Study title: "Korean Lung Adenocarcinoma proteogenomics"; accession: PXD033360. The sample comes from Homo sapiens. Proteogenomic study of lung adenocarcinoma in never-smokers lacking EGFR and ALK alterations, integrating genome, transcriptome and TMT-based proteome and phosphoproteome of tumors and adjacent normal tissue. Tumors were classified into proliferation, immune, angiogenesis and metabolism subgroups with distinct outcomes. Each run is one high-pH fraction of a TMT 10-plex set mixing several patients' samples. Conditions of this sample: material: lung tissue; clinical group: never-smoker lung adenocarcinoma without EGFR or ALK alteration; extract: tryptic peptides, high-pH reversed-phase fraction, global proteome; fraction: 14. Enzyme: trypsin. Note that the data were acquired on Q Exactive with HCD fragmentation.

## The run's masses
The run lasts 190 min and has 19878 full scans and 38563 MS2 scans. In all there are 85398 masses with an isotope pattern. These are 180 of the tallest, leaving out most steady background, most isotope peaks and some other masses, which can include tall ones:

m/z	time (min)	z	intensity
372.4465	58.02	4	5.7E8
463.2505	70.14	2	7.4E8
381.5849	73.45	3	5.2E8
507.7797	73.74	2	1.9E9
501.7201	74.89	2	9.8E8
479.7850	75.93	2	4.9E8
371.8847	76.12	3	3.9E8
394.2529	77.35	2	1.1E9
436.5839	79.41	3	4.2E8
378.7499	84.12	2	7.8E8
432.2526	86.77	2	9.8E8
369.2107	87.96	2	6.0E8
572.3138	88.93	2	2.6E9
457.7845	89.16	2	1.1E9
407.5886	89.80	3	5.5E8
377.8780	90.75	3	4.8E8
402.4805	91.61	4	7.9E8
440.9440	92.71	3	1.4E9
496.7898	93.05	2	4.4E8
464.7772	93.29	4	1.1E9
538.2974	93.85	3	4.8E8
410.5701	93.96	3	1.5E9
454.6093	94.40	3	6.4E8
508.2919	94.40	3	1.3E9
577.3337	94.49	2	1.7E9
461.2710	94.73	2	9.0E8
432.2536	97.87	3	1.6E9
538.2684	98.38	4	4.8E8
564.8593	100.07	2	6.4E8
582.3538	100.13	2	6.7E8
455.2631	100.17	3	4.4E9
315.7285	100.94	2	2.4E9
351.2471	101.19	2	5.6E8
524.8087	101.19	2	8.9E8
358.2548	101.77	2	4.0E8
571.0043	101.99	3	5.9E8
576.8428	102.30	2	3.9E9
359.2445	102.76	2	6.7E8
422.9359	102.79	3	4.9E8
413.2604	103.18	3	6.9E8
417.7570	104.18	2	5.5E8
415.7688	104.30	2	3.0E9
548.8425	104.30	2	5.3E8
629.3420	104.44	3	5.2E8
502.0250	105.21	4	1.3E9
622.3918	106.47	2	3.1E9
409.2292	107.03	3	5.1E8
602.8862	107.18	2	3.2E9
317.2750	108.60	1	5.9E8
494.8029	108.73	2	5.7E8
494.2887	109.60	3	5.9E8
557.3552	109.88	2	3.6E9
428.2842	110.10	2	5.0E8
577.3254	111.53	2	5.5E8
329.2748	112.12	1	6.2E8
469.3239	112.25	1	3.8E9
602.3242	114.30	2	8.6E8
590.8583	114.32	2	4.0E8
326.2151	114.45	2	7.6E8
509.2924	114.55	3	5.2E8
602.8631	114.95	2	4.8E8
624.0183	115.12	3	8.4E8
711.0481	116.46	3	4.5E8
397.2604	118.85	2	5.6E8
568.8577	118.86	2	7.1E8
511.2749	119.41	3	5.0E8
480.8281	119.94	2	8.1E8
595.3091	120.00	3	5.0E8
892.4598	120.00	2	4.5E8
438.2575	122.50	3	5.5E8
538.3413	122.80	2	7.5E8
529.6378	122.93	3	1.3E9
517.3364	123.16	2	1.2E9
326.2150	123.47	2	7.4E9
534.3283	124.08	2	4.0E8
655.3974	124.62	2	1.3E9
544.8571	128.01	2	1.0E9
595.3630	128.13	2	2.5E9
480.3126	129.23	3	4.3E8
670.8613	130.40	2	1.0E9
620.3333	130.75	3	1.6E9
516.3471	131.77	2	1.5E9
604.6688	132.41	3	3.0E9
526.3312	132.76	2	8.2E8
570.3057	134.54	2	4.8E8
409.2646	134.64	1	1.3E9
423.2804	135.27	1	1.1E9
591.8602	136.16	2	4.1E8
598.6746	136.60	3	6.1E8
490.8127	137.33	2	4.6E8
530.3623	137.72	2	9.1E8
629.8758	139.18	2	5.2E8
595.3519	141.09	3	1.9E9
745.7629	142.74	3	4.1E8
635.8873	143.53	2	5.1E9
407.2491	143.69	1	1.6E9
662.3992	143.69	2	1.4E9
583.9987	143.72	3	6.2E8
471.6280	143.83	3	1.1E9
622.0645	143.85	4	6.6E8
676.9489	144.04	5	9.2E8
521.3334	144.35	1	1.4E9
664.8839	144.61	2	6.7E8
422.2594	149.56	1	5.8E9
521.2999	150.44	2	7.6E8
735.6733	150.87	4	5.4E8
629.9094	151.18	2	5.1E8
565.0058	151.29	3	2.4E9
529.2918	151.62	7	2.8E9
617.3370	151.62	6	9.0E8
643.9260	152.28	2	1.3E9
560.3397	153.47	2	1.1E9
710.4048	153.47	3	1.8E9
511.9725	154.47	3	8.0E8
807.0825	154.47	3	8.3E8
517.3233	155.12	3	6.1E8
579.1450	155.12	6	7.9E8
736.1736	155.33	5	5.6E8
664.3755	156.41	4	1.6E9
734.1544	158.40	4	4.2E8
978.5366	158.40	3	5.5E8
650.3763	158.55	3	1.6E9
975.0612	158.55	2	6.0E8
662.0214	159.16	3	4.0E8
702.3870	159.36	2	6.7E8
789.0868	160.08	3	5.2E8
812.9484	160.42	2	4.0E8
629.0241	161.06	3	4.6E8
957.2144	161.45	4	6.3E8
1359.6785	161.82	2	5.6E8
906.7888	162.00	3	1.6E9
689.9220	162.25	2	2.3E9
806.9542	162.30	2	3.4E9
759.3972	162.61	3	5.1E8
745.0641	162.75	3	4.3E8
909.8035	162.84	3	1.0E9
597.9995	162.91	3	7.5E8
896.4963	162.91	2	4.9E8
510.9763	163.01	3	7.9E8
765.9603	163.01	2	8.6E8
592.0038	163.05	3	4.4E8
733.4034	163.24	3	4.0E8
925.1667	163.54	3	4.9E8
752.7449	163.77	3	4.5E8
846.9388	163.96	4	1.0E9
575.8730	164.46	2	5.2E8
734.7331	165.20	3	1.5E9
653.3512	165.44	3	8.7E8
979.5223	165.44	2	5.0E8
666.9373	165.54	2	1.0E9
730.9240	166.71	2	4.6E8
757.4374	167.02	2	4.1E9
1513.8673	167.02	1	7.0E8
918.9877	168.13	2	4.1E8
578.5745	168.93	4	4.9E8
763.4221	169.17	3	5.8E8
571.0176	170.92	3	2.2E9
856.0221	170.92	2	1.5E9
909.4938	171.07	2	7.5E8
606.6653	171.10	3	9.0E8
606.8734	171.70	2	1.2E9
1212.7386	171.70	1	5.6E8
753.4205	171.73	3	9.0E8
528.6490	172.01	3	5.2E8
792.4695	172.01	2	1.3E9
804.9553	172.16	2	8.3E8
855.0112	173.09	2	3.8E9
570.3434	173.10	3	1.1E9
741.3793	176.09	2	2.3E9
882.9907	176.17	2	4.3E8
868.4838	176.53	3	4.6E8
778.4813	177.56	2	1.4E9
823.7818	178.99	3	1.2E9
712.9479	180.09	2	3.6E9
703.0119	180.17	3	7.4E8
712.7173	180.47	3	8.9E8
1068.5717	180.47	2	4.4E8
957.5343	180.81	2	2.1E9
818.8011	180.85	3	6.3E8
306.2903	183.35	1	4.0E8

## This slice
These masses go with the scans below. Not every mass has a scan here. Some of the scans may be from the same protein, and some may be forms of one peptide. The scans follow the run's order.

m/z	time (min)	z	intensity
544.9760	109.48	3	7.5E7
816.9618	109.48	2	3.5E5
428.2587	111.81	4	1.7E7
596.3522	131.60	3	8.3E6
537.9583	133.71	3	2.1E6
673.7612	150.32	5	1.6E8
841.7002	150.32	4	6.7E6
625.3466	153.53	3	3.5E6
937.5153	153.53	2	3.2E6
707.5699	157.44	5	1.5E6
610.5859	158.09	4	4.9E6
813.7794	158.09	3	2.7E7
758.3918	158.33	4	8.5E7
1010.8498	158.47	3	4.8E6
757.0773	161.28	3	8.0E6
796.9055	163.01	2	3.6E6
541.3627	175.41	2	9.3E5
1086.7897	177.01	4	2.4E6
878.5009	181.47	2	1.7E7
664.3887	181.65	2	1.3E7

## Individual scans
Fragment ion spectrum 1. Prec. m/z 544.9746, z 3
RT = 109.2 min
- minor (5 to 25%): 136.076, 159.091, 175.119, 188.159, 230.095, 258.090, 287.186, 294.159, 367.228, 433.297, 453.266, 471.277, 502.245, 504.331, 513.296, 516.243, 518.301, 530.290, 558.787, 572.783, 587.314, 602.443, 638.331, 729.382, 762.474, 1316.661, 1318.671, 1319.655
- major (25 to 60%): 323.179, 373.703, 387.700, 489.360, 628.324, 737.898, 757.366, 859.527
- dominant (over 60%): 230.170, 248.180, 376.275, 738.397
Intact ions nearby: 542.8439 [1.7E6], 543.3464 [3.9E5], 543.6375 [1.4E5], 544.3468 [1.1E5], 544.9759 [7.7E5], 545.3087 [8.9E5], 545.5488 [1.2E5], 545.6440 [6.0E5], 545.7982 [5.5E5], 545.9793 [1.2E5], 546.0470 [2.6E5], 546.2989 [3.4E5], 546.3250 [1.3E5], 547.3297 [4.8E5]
Explained peaks:
230.170 → whole tag
323.179 → b4^2
376.275 → y1
387.700 → b5^2
489.360 → y2
513.296 → b3-NH3
516.243 → b7^2
572.783 → b8^2
602.443 → y3
628.324 → b4-NH3
757.366 → b5-NH3
762.474 → y4
859.527 → y5
Possible sequences:
#1 [+229.1629]-SGRDEPC[+57.0215]LLK[+229.1629] (secure, 99%)

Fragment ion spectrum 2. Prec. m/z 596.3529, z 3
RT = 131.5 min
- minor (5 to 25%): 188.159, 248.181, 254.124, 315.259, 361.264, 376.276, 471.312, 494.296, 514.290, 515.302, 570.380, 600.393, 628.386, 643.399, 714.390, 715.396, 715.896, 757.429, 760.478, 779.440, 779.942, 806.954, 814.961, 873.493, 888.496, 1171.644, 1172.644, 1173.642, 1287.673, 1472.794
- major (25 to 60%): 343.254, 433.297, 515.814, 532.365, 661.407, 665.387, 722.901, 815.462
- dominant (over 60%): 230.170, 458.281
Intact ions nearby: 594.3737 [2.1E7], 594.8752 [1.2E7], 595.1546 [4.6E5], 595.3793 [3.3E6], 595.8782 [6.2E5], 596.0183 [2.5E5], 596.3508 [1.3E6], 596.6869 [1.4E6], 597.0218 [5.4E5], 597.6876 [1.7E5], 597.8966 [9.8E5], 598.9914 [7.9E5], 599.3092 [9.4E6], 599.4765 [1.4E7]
Explained peaks:
230.170 → whole tag
315.259 → a1
343.254 → b1
376.276 → y1
433.297 → y2
458.281 → b2
514.290 → b7^2
515.302 → b3
515.814 → y7^2
532.365 → y3
600.393 → a4
628.386 → b4
643.399 → y4-H2O
661.407 → y4
665.387 → y10^2
714.390 → y11-NH3^2
722.901 → y11^2
757.429 → b5
760.478 → y5
Possible sequences:
#1 [+229.1629]-LN[+0.9840]GLENRVEVGK[+229.1629] (secure, 99%)

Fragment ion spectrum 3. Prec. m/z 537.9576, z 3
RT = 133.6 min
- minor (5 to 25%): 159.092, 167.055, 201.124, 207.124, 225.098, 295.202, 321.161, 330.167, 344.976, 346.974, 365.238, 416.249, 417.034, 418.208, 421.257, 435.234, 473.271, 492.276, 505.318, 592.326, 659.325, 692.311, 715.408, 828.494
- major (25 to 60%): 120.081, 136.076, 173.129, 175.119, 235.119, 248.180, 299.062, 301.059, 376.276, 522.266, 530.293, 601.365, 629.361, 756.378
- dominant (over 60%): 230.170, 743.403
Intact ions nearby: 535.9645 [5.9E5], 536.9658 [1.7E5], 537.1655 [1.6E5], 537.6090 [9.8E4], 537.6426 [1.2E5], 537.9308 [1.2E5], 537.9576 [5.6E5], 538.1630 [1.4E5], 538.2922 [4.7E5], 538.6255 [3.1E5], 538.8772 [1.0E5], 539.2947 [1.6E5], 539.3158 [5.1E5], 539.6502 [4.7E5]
Explained peaks:
136.076 → imm(Y)
159.092 → imm(W)
175.119 → y1
207.124 → internal-PH-CO
225.098 → internal-HS
230.170 → whole tag
235.119 → internal-PH
330.167 → y5^2
416.249 → b1
418.208 → y3-NH3
435.234 → y3
473.271 → b2
522.266 → y4
530.293 → b3
601.365 → a4
629.361 → b4
659.325 → y5
715.408 → a5
743.403 → b5
756.378 → y6
Possible sequences:
#1 [+229.1629]-WGGVNIPHSPYR (secure, 99%)

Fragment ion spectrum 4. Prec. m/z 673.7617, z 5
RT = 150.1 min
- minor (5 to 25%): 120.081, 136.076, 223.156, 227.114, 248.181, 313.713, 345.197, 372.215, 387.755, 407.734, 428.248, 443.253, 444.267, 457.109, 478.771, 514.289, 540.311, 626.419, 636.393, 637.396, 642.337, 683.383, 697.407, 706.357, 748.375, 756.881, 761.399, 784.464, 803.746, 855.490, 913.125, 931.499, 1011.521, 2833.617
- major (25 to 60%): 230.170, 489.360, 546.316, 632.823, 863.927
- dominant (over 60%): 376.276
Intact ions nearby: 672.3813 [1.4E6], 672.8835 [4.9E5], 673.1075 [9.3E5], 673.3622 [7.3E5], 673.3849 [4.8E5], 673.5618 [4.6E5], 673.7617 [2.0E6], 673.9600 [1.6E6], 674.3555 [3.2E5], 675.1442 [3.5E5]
Explained peaks:
120.081 → imm(F)
230.170 → whole tag
313.713 → y3^2
345.197 → b1
376.276 → y1
428.248 → y6^2
444.267 → b2
489.360 → y2
546.316 → y13^3
626.419 → y3
632.823 → b9^2
697.407 → y11^2
706.357 → b10^2
756.881 → b11^2
803.746 → b19^3
855.490 → y6
863.927 → b13^2
913.125 → b23^3
Possible sequences:
#1 [+229.1629]-DVFREATTDFTVDSRPLTQVGGDHIK[+229.1629] isolated at M+2 (probable, 90%)

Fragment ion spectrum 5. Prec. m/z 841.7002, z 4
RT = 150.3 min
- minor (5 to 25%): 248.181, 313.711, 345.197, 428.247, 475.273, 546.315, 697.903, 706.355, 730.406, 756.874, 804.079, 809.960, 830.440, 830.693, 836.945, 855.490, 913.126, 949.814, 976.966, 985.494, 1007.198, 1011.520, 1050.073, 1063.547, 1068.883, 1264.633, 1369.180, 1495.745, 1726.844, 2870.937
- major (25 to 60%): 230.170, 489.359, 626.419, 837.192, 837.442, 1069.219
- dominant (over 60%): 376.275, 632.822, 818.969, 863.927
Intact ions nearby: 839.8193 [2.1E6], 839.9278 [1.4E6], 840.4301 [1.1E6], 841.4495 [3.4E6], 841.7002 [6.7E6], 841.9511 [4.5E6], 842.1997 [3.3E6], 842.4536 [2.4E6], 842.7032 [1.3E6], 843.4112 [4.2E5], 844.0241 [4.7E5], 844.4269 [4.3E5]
Explained peaks:
230.170 → whole tag
313.711 → y3^2
345.197 → b1
376.275 → y1
428.247 → y6^2
489.359 → y2
546.315 → y13^3
626.419 → y3
632.822 → b9^2
706.355 → b10^2
730.406 → b4-NH3
756.874 → b11^2
809.960 → y13-H2O^2
818.969 → y13^2
836.945 → precursor-H2O^4
837.192 → precursor-NH3^4
837.442 → precursor-NH3^4 iso1
855.490 → y6
863.927 → b13^2
913.126 → b23^3
985.494 → b15^2
1050.073 → y17^2
1264.633 → b9
1369.180 → b23^2
1726.844 → b13
Possible sequences:
#1 [+229.1629]-DVFREATTDFTVDSRPLTQVGGDHIK[+229.1629] isolated at M+1 (probable, 90%)

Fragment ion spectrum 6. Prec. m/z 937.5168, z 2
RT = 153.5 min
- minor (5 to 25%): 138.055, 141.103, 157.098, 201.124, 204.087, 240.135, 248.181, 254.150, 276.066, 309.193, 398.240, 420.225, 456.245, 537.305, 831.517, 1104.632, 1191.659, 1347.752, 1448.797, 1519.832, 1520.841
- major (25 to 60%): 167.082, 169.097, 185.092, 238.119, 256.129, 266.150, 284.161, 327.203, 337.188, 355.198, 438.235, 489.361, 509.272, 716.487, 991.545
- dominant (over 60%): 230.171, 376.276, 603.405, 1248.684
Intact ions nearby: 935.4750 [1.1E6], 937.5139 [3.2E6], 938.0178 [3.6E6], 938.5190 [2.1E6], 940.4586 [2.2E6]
Explained peaks:
141.103 → a2
157.098 → internal-VG
167.082 → internal-PS-H2O
169.097 → b2
185.092 → internal-PS
201.124 → internal-TV
230.171 → whole tag
238.119 → b3-H2O
256.129 → b3
266.150 → internal-PSV-H2O
276.066 → internal-C[+57.0215]D
284.161 → internal-PSV
327.203 → a4
337.188 → b4-H2O
355.198 → b4
376.276 → y1
456.245 → internal-DLNL
489.361 → y2
509.272 → b6-H2O
603.405 → y3
716.487 → y4
831.517 → y5
991.545 → y6
1104.632 → y7
1191.659 → y8
1248.684 → y9
1347.752 → y10
1448.797 → y11
1519.832 → y12
1520.841 → y12 iso1
Possible sequences:
#1 APSVATVGSIC[+57.0215]DLNLK[+229.1629] (secure, 99%)

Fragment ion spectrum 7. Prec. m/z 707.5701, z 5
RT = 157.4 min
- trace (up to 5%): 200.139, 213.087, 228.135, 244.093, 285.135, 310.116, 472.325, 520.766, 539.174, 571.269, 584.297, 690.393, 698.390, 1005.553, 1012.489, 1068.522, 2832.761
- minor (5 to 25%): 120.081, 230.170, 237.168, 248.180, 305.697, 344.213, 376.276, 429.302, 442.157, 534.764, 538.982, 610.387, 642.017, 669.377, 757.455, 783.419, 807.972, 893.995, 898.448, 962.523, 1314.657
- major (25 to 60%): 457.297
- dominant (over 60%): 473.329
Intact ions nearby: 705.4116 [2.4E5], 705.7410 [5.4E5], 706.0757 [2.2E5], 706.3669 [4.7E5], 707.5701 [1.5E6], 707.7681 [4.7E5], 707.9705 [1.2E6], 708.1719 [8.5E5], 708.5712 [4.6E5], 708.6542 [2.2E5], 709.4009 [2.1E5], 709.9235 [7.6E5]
Explained peaks:
120.081 → imm(F)
200.139 → internal-NL-CO
213.087 → internal-PD
228.135 → internal-NL
230.170 → whole tag
237.168 → y2^2
244.093 → internal-NE
285.135 → internal-FH
305.697 → y3^2
310.116 → internal-HGD
344.213 → b1
376.276 → y1
429.302 → a2
442.157 → internal-PDND
457.297 → b2
473.329 → y2
538.982 → y11^3
610.387 → y3
642.017 → y14^3
669.377 → b4
757.455 → y4
783.419 → b5
807.972 → y11^2
893.995 → y13^2
898.448 → b6
962.523 → y14^2
1012.489 → b7
Possible sequences:
#1 [+229.1629]-NLPDNDNEENLIHGDFRLDNIVFHPK[+229.1629] (secure, 99%)

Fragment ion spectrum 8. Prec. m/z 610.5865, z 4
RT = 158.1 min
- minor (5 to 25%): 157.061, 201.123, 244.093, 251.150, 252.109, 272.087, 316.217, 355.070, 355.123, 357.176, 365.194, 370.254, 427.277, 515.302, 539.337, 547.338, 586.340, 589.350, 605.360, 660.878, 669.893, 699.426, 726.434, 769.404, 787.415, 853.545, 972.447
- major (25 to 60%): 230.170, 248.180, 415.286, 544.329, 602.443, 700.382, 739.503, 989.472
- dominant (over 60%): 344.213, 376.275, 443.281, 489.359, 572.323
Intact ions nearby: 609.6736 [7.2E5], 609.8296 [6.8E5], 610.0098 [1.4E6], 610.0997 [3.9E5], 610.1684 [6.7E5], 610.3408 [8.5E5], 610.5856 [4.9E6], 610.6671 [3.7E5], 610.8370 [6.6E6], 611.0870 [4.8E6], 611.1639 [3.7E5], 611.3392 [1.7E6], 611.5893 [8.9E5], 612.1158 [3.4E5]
Explained peaks:
230.170 → whole tag
244.093 → internal-QD
251.150 → internal-HL
252.109 → internal-NH
316.217 → a1
344.213 → b1
357.176 → internal-VEQ
365.194 → internal-LNH
370.254 → y4^2
376.275 → y1
415.286 → a2
427.277 → y5^2
443.281 → b2
489.359 → y2
539.337 → y7-NH3^2
544.329 → a3
572.323 → b3
602.443 → y3
605.360 → y8^2
660.878 → y9-NH3^2
700.382 → b4
739.503 → y4
769.404 → b5-H2O
787.415 → b5
853.545 → y5
972.447 → b7-NH3
989.472 → b7
Possible sequences:
#1 [+229.1629]-NVEQSSDLQDQLNHLLK[+229.1629] (secure, 99%)

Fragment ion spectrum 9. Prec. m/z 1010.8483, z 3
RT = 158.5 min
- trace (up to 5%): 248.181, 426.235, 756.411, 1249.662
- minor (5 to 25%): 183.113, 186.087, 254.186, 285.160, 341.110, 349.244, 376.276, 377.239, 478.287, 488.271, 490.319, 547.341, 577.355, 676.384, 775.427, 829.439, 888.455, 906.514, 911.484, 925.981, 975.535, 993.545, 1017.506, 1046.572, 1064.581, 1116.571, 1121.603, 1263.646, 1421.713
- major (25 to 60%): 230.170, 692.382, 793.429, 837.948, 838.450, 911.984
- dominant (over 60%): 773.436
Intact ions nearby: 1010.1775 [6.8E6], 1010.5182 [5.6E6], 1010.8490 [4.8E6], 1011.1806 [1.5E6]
Explained peaks:
186.087 → internal-GQ
230.170 → whole tag
349.244 → a1
376.276 → y1
377.239 → b1
478.287 → b2
490.319 → y2
547.341 → y3
577.355 → b3
676.384 → y4
692.382 → b4
756.411 → y5-NH3
773.436 → y5
793.429 → b5
888.455 → y6
906.514 → b6
975.535 → b7-H2O
993.545 → b7
1017.506 → y7
1046.572 → b8-H2O
1064.581 → b8
1116.571 → y8
1121.603 → b9
1249.662 → b10
1263.646 → y9
1421.713 → b12
Possible sequences:
#1 [+229.1629]-FTVDTISAGQGDVM[+15.9949]VFVEDPEGNK[+229.1629] isolated at M+1 (secure, 99%)

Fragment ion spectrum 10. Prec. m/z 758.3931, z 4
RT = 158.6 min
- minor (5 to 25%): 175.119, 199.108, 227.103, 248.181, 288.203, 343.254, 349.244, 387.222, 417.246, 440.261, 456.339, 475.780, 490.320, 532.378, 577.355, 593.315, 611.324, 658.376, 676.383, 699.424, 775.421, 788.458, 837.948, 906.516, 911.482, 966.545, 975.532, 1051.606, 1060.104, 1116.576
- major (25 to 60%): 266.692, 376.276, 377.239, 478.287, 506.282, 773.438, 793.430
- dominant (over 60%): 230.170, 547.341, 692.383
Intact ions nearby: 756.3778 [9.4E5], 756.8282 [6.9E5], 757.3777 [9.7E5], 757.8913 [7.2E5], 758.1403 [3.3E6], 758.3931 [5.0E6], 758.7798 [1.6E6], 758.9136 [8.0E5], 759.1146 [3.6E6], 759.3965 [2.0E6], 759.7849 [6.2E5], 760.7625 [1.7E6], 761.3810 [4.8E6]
Explained peaks:
199.108 → internal-PE-CO
227.103 → internal-PE
230.170 → whole tag
349.244 → a1
376.276 → y1
377.239 → b1
387.222 → y5^2
478.287 → b2
490.320 → y2
547.341 → y3
577.355 → b3
658.376 → y4-H2O
676.383 → y4
692.383 → b4
773.438 → y5
775.421 → b5-H2O
793.430 → b5
906.516 → b6
975.532 → b7-H2O
1116.576 → y8
Possible sequences:
#1 [+229.1629]-FTVDTISAGQGDVM[+15.9949]VFVEDPEGNK[+229.1629] isolated at M+1 (probable, 90%)

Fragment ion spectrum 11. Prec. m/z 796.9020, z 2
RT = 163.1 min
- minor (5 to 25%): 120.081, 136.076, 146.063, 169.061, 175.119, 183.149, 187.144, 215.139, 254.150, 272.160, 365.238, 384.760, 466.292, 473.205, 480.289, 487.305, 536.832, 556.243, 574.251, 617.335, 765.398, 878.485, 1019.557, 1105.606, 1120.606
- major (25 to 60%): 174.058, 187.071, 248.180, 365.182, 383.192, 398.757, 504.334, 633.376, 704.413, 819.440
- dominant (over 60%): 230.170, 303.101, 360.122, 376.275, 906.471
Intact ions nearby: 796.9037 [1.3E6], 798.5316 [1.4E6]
Explained peaks:
146.063 → a1
169.061 → internal-EG-H2O
174.058 → b1
187.071 → internal-EG
187.144 → internal-LT-CO
215.139 → internal-LT
230.170 → whole tag
254.150 → internal-GLT-H2O
272.160 → internal-GLT
303.101 → b2
360.122 → b3
376.275 → y1
473.205 → b4
487.305 → y2-NH3
504.334 → y2
556.243 → b5-H2O
574.251 → b5
633.376 → y3
704.413 → y4
819.440 → y5
906.471 → y6
1019.557 → y7
1120.606 → y8
Possible sequences:
#1 [+42.0106]-MEGLTLSDAEQK[+229.1629] (secure, 99%)

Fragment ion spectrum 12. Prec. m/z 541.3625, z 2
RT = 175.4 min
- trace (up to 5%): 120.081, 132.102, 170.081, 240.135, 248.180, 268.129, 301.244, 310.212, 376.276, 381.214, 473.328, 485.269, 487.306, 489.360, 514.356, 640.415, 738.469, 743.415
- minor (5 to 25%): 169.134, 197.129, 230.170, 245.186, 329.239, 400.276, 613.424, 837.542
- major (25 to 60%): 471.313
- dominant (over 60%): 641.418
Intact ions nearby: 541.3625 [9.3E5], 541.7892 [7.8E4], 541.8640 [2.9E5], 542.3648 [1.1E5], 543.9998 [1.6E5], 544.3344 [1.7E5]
Explained peaks:
132.102 → y1
169.134 → internal-VP-CO
197.129 → internal-VP
230.170 → whole tag
245.186 → y2
301.244 → a1
310.212 → internal-PVI
329.239 → b1
400.276 → b2
471.313 → b3
613.424 → a5
641.418 → b5
738.469 → b6
837.542 → b7
Possible sequences:
#1 [+229.1629]-VAAAVPVII (secure, 99%)

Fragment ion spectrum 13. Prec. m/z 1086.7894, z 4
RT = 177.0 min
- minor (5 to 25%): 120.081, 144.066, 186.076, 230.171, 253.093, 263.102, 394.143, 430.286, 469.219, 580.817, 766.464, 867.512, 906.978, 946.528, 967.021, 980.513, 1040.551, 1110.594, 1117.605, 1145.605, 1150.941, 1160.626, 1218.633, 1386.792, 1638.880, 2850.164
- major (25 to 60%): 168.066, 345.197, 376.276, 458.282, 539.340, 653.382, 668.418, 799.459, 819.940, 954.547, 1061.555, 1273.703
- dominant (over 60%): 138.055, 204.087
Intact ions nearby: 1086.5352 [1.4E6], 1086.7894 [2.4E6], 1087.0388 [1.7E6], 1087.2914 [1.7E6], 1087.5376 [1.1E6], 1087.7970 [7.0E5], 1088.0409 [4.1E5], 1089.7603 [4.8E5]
Explained peaks:
120.081 → imm(F)
138.055 → HexNAc fragment oxonium
144.066 → HexNAc fragment oxonium
168.066 → HexNAc-2H2O oxonium
186.076 → HexNAc-H2O oxonium
204.087 → HexNAc oxonium
230.171 → whole tag
253.093 → internal-HD
263.102 → internal-FD
345.197 → b1
376.276 → y1
394.143 → internal-MFD
430.286 → a2
458.282 → b2
469.219 → internal-PSHF
539.340 → y2
653.382 → y3
668.418 → b4
766.464 → y4
799.459 → b5
819.940 → b12^2
867.512 → y5
906.978 → y13^2
946.528 → b6
954.547 → y6
980.513 → b15^2
1061.555 → b7
1110.594 → b17^2
1117.605 → y7
1150.941 → Y0^3
1160.626 → b8
1218.633 → Y1^3
1273.703 → b9
1386.792 → b10
1638.880 → b12
Possible sequences:
#1 [+229.1629]-DLPIMFDVLIHDPSHFLN[+892.3172]YSTINYK[+229.1629] isolated at M+1 (probable, 90%)

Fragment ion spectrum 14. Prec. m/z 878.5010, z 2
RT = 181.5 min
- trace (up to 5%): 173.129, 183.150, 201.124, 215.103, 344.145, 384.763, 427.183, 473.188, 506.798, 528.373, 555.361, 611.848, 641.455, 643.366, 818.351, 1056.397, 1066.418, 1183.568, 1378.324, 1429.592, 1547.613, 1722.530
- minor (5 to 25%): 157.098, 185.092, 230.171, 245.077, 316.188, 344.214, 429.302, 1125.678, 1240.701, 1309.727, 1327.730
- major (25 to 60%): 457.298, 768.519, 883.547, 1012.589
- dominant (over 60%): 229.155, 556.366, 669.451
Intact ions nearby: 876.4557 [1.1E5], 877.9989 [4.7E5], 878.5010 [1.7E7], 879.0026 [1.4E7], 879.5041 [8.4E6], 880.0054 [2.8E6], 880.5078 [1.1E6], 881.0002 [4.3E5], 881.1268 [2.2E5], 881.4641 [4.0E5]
Explained peaks:
157.098 → internal-SP-CO
173.129 → internal-SL-CO
185.092 → internal-SP
201.124 → internal-SL
215.103 → internal-VD
229.155 → y2
230.171 → whole tag
245.077 → internal-DE
316.188 → y3
344.145 → internal-VDE
344.214 → b1
429.302 → a2
457.298 → b2
473.188 → internal-DELD
528.373 → a3
556.366 → b3
641.455 → a4
669.451 → b4
768.519 → b5
883.547 → b6
1012.589 → b7
1125.678 → b8
1240.701 → b9
1309.727 → b10-H2O
1327.730 → b10
Possible sequences:
#1 [+229.1629]-NLVLVDELDSLSPI (secure, 99%)

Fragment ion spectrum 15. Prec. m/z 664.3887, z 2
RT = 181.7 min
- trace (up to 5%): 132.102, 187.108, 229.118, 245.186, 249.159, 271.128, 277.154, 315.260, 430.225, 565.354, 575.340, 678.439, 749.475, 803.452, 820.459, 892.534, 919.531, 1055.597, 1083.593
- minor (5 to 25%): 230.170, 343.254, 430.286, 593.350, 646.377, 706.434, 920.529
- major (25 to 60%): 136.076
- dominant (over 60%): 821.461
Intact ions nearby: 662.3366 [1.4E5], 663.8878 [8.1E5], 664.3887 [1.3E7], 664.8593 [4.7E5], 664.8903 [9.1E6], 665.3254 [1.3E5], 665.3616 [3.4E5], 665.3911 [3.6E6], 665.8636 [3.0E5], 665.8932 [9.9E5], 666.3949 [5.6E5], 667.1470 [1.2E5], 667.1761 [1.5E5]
Explained peaks:
136.076 → imm(Y)
229.118 → internal-LD
230.170 → whole tag
315.260 → a1
343.254 → b1
565.354 → a3
575.340 → b3-H2O
593.350 → b3
678.439 → a4
706.434 → b4
803.452 → b5-H2O
821.461 → b5
Possible sequences:
#1 [+229.1629]-IYSLDMK[+229.1629] (favoured, 65%)

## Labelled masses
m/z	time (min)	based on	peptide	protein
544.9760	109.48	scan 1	[+229.1629]-SGRDEPC[+57.0215]LLK[+229.1629]	FLNB
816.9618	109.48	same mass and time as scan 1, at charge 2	[+229.1629]-SGRDEPC[+57.0215]LLK[+229.1629]	FLNB
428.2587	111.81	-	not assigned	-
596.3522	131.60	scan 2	[+229.1629]-LN[+0.9840]GLENRVEVGK[+229.1629]	FLNB
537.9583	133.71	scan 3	[+229.1629]-WGGVNIPHSPYR	FLNB
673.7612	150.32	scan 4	[+229.1629]-DVFREATTDFTVDSRPLTQVGGDHIK[+229.1629] isolated at M+2	FLNB
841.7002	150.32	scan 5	[+229.1629]-DVFREATTDFTVDSRPLTQVGGDHIK[+229.1629] isolated at M+1	FLNB
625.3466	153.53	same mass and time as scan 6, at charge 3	APSVATVGSIC[+57.0215]DLNLK[+229.1629]	FLNB
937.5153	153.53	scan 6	APSVATVGSIC[+57.0215]DLNLK[+229.1629]	FLNB
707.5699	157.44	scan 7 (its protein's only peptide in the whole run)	[+229.1629]-NLPDNDNEENLIHGDFRLDNIVFHPK[+229.1629]	ACAD11 (rests on one peptide)
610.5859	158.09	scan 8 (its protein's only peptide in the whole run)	[+229.1629]-NVEQSSDLQDQLNHLLK[+229.1629]	BORCS7 (rests on one peptide)
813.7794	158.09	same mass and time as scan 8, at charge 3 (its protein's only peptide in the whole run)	[+229.1629]-NVEQSSDLQDQLNHLLK[+229.1629]	BORCS7 (rests on one peptide)
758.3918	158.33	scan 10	[+229.1629]-FTVDTISAGQGDVM[+15.9949]VFVEDPEGNK[+229.1629] isolated at M+1	FLNB
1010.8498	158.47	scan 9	[+229.1629]-FTVDTISAGQGDVM[+15.9949]VFVEDPEGNK[+229.1629] isolated at M+1	FLNB
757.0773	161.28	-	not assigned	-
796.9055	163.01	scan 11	[+42.0106]-MEGLTLSDAEQK[+229.1629]	REPS1
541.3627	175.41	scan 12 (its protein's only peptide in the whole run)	[+229.1629]-VAAAVPVII	DRAP1 (rests on one peptide)
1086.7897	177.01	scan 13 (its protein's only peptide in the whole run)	[+229.1629]-DLPIMFDVLIHDPSHFLN[+892.3172]YSTINYK[+229.1629] isolated at M+1	GPNMB (rests on one peptide)
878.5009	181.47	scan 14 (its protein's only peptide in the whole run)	[+229.1629]-NLVLVDELDSLSPI	SF3B3 (rests on one peptide)
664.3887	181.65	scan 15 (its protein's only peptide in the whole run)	[+229.1629]-IYSLDMK[+229.1629] (uncertain)	GLB1L2, if the peptide is right (rests on one peptide)

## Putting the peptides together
- Scans 1, 2, 3, 4, 5, 6, 9 and 10: 6 peptides of Filamin-B (FLNB, O75369). These scans cover residues 277-300, 722-733, 949-960, 1242-1267, 1946-1955 and 2105-2120 of its 2602 residues.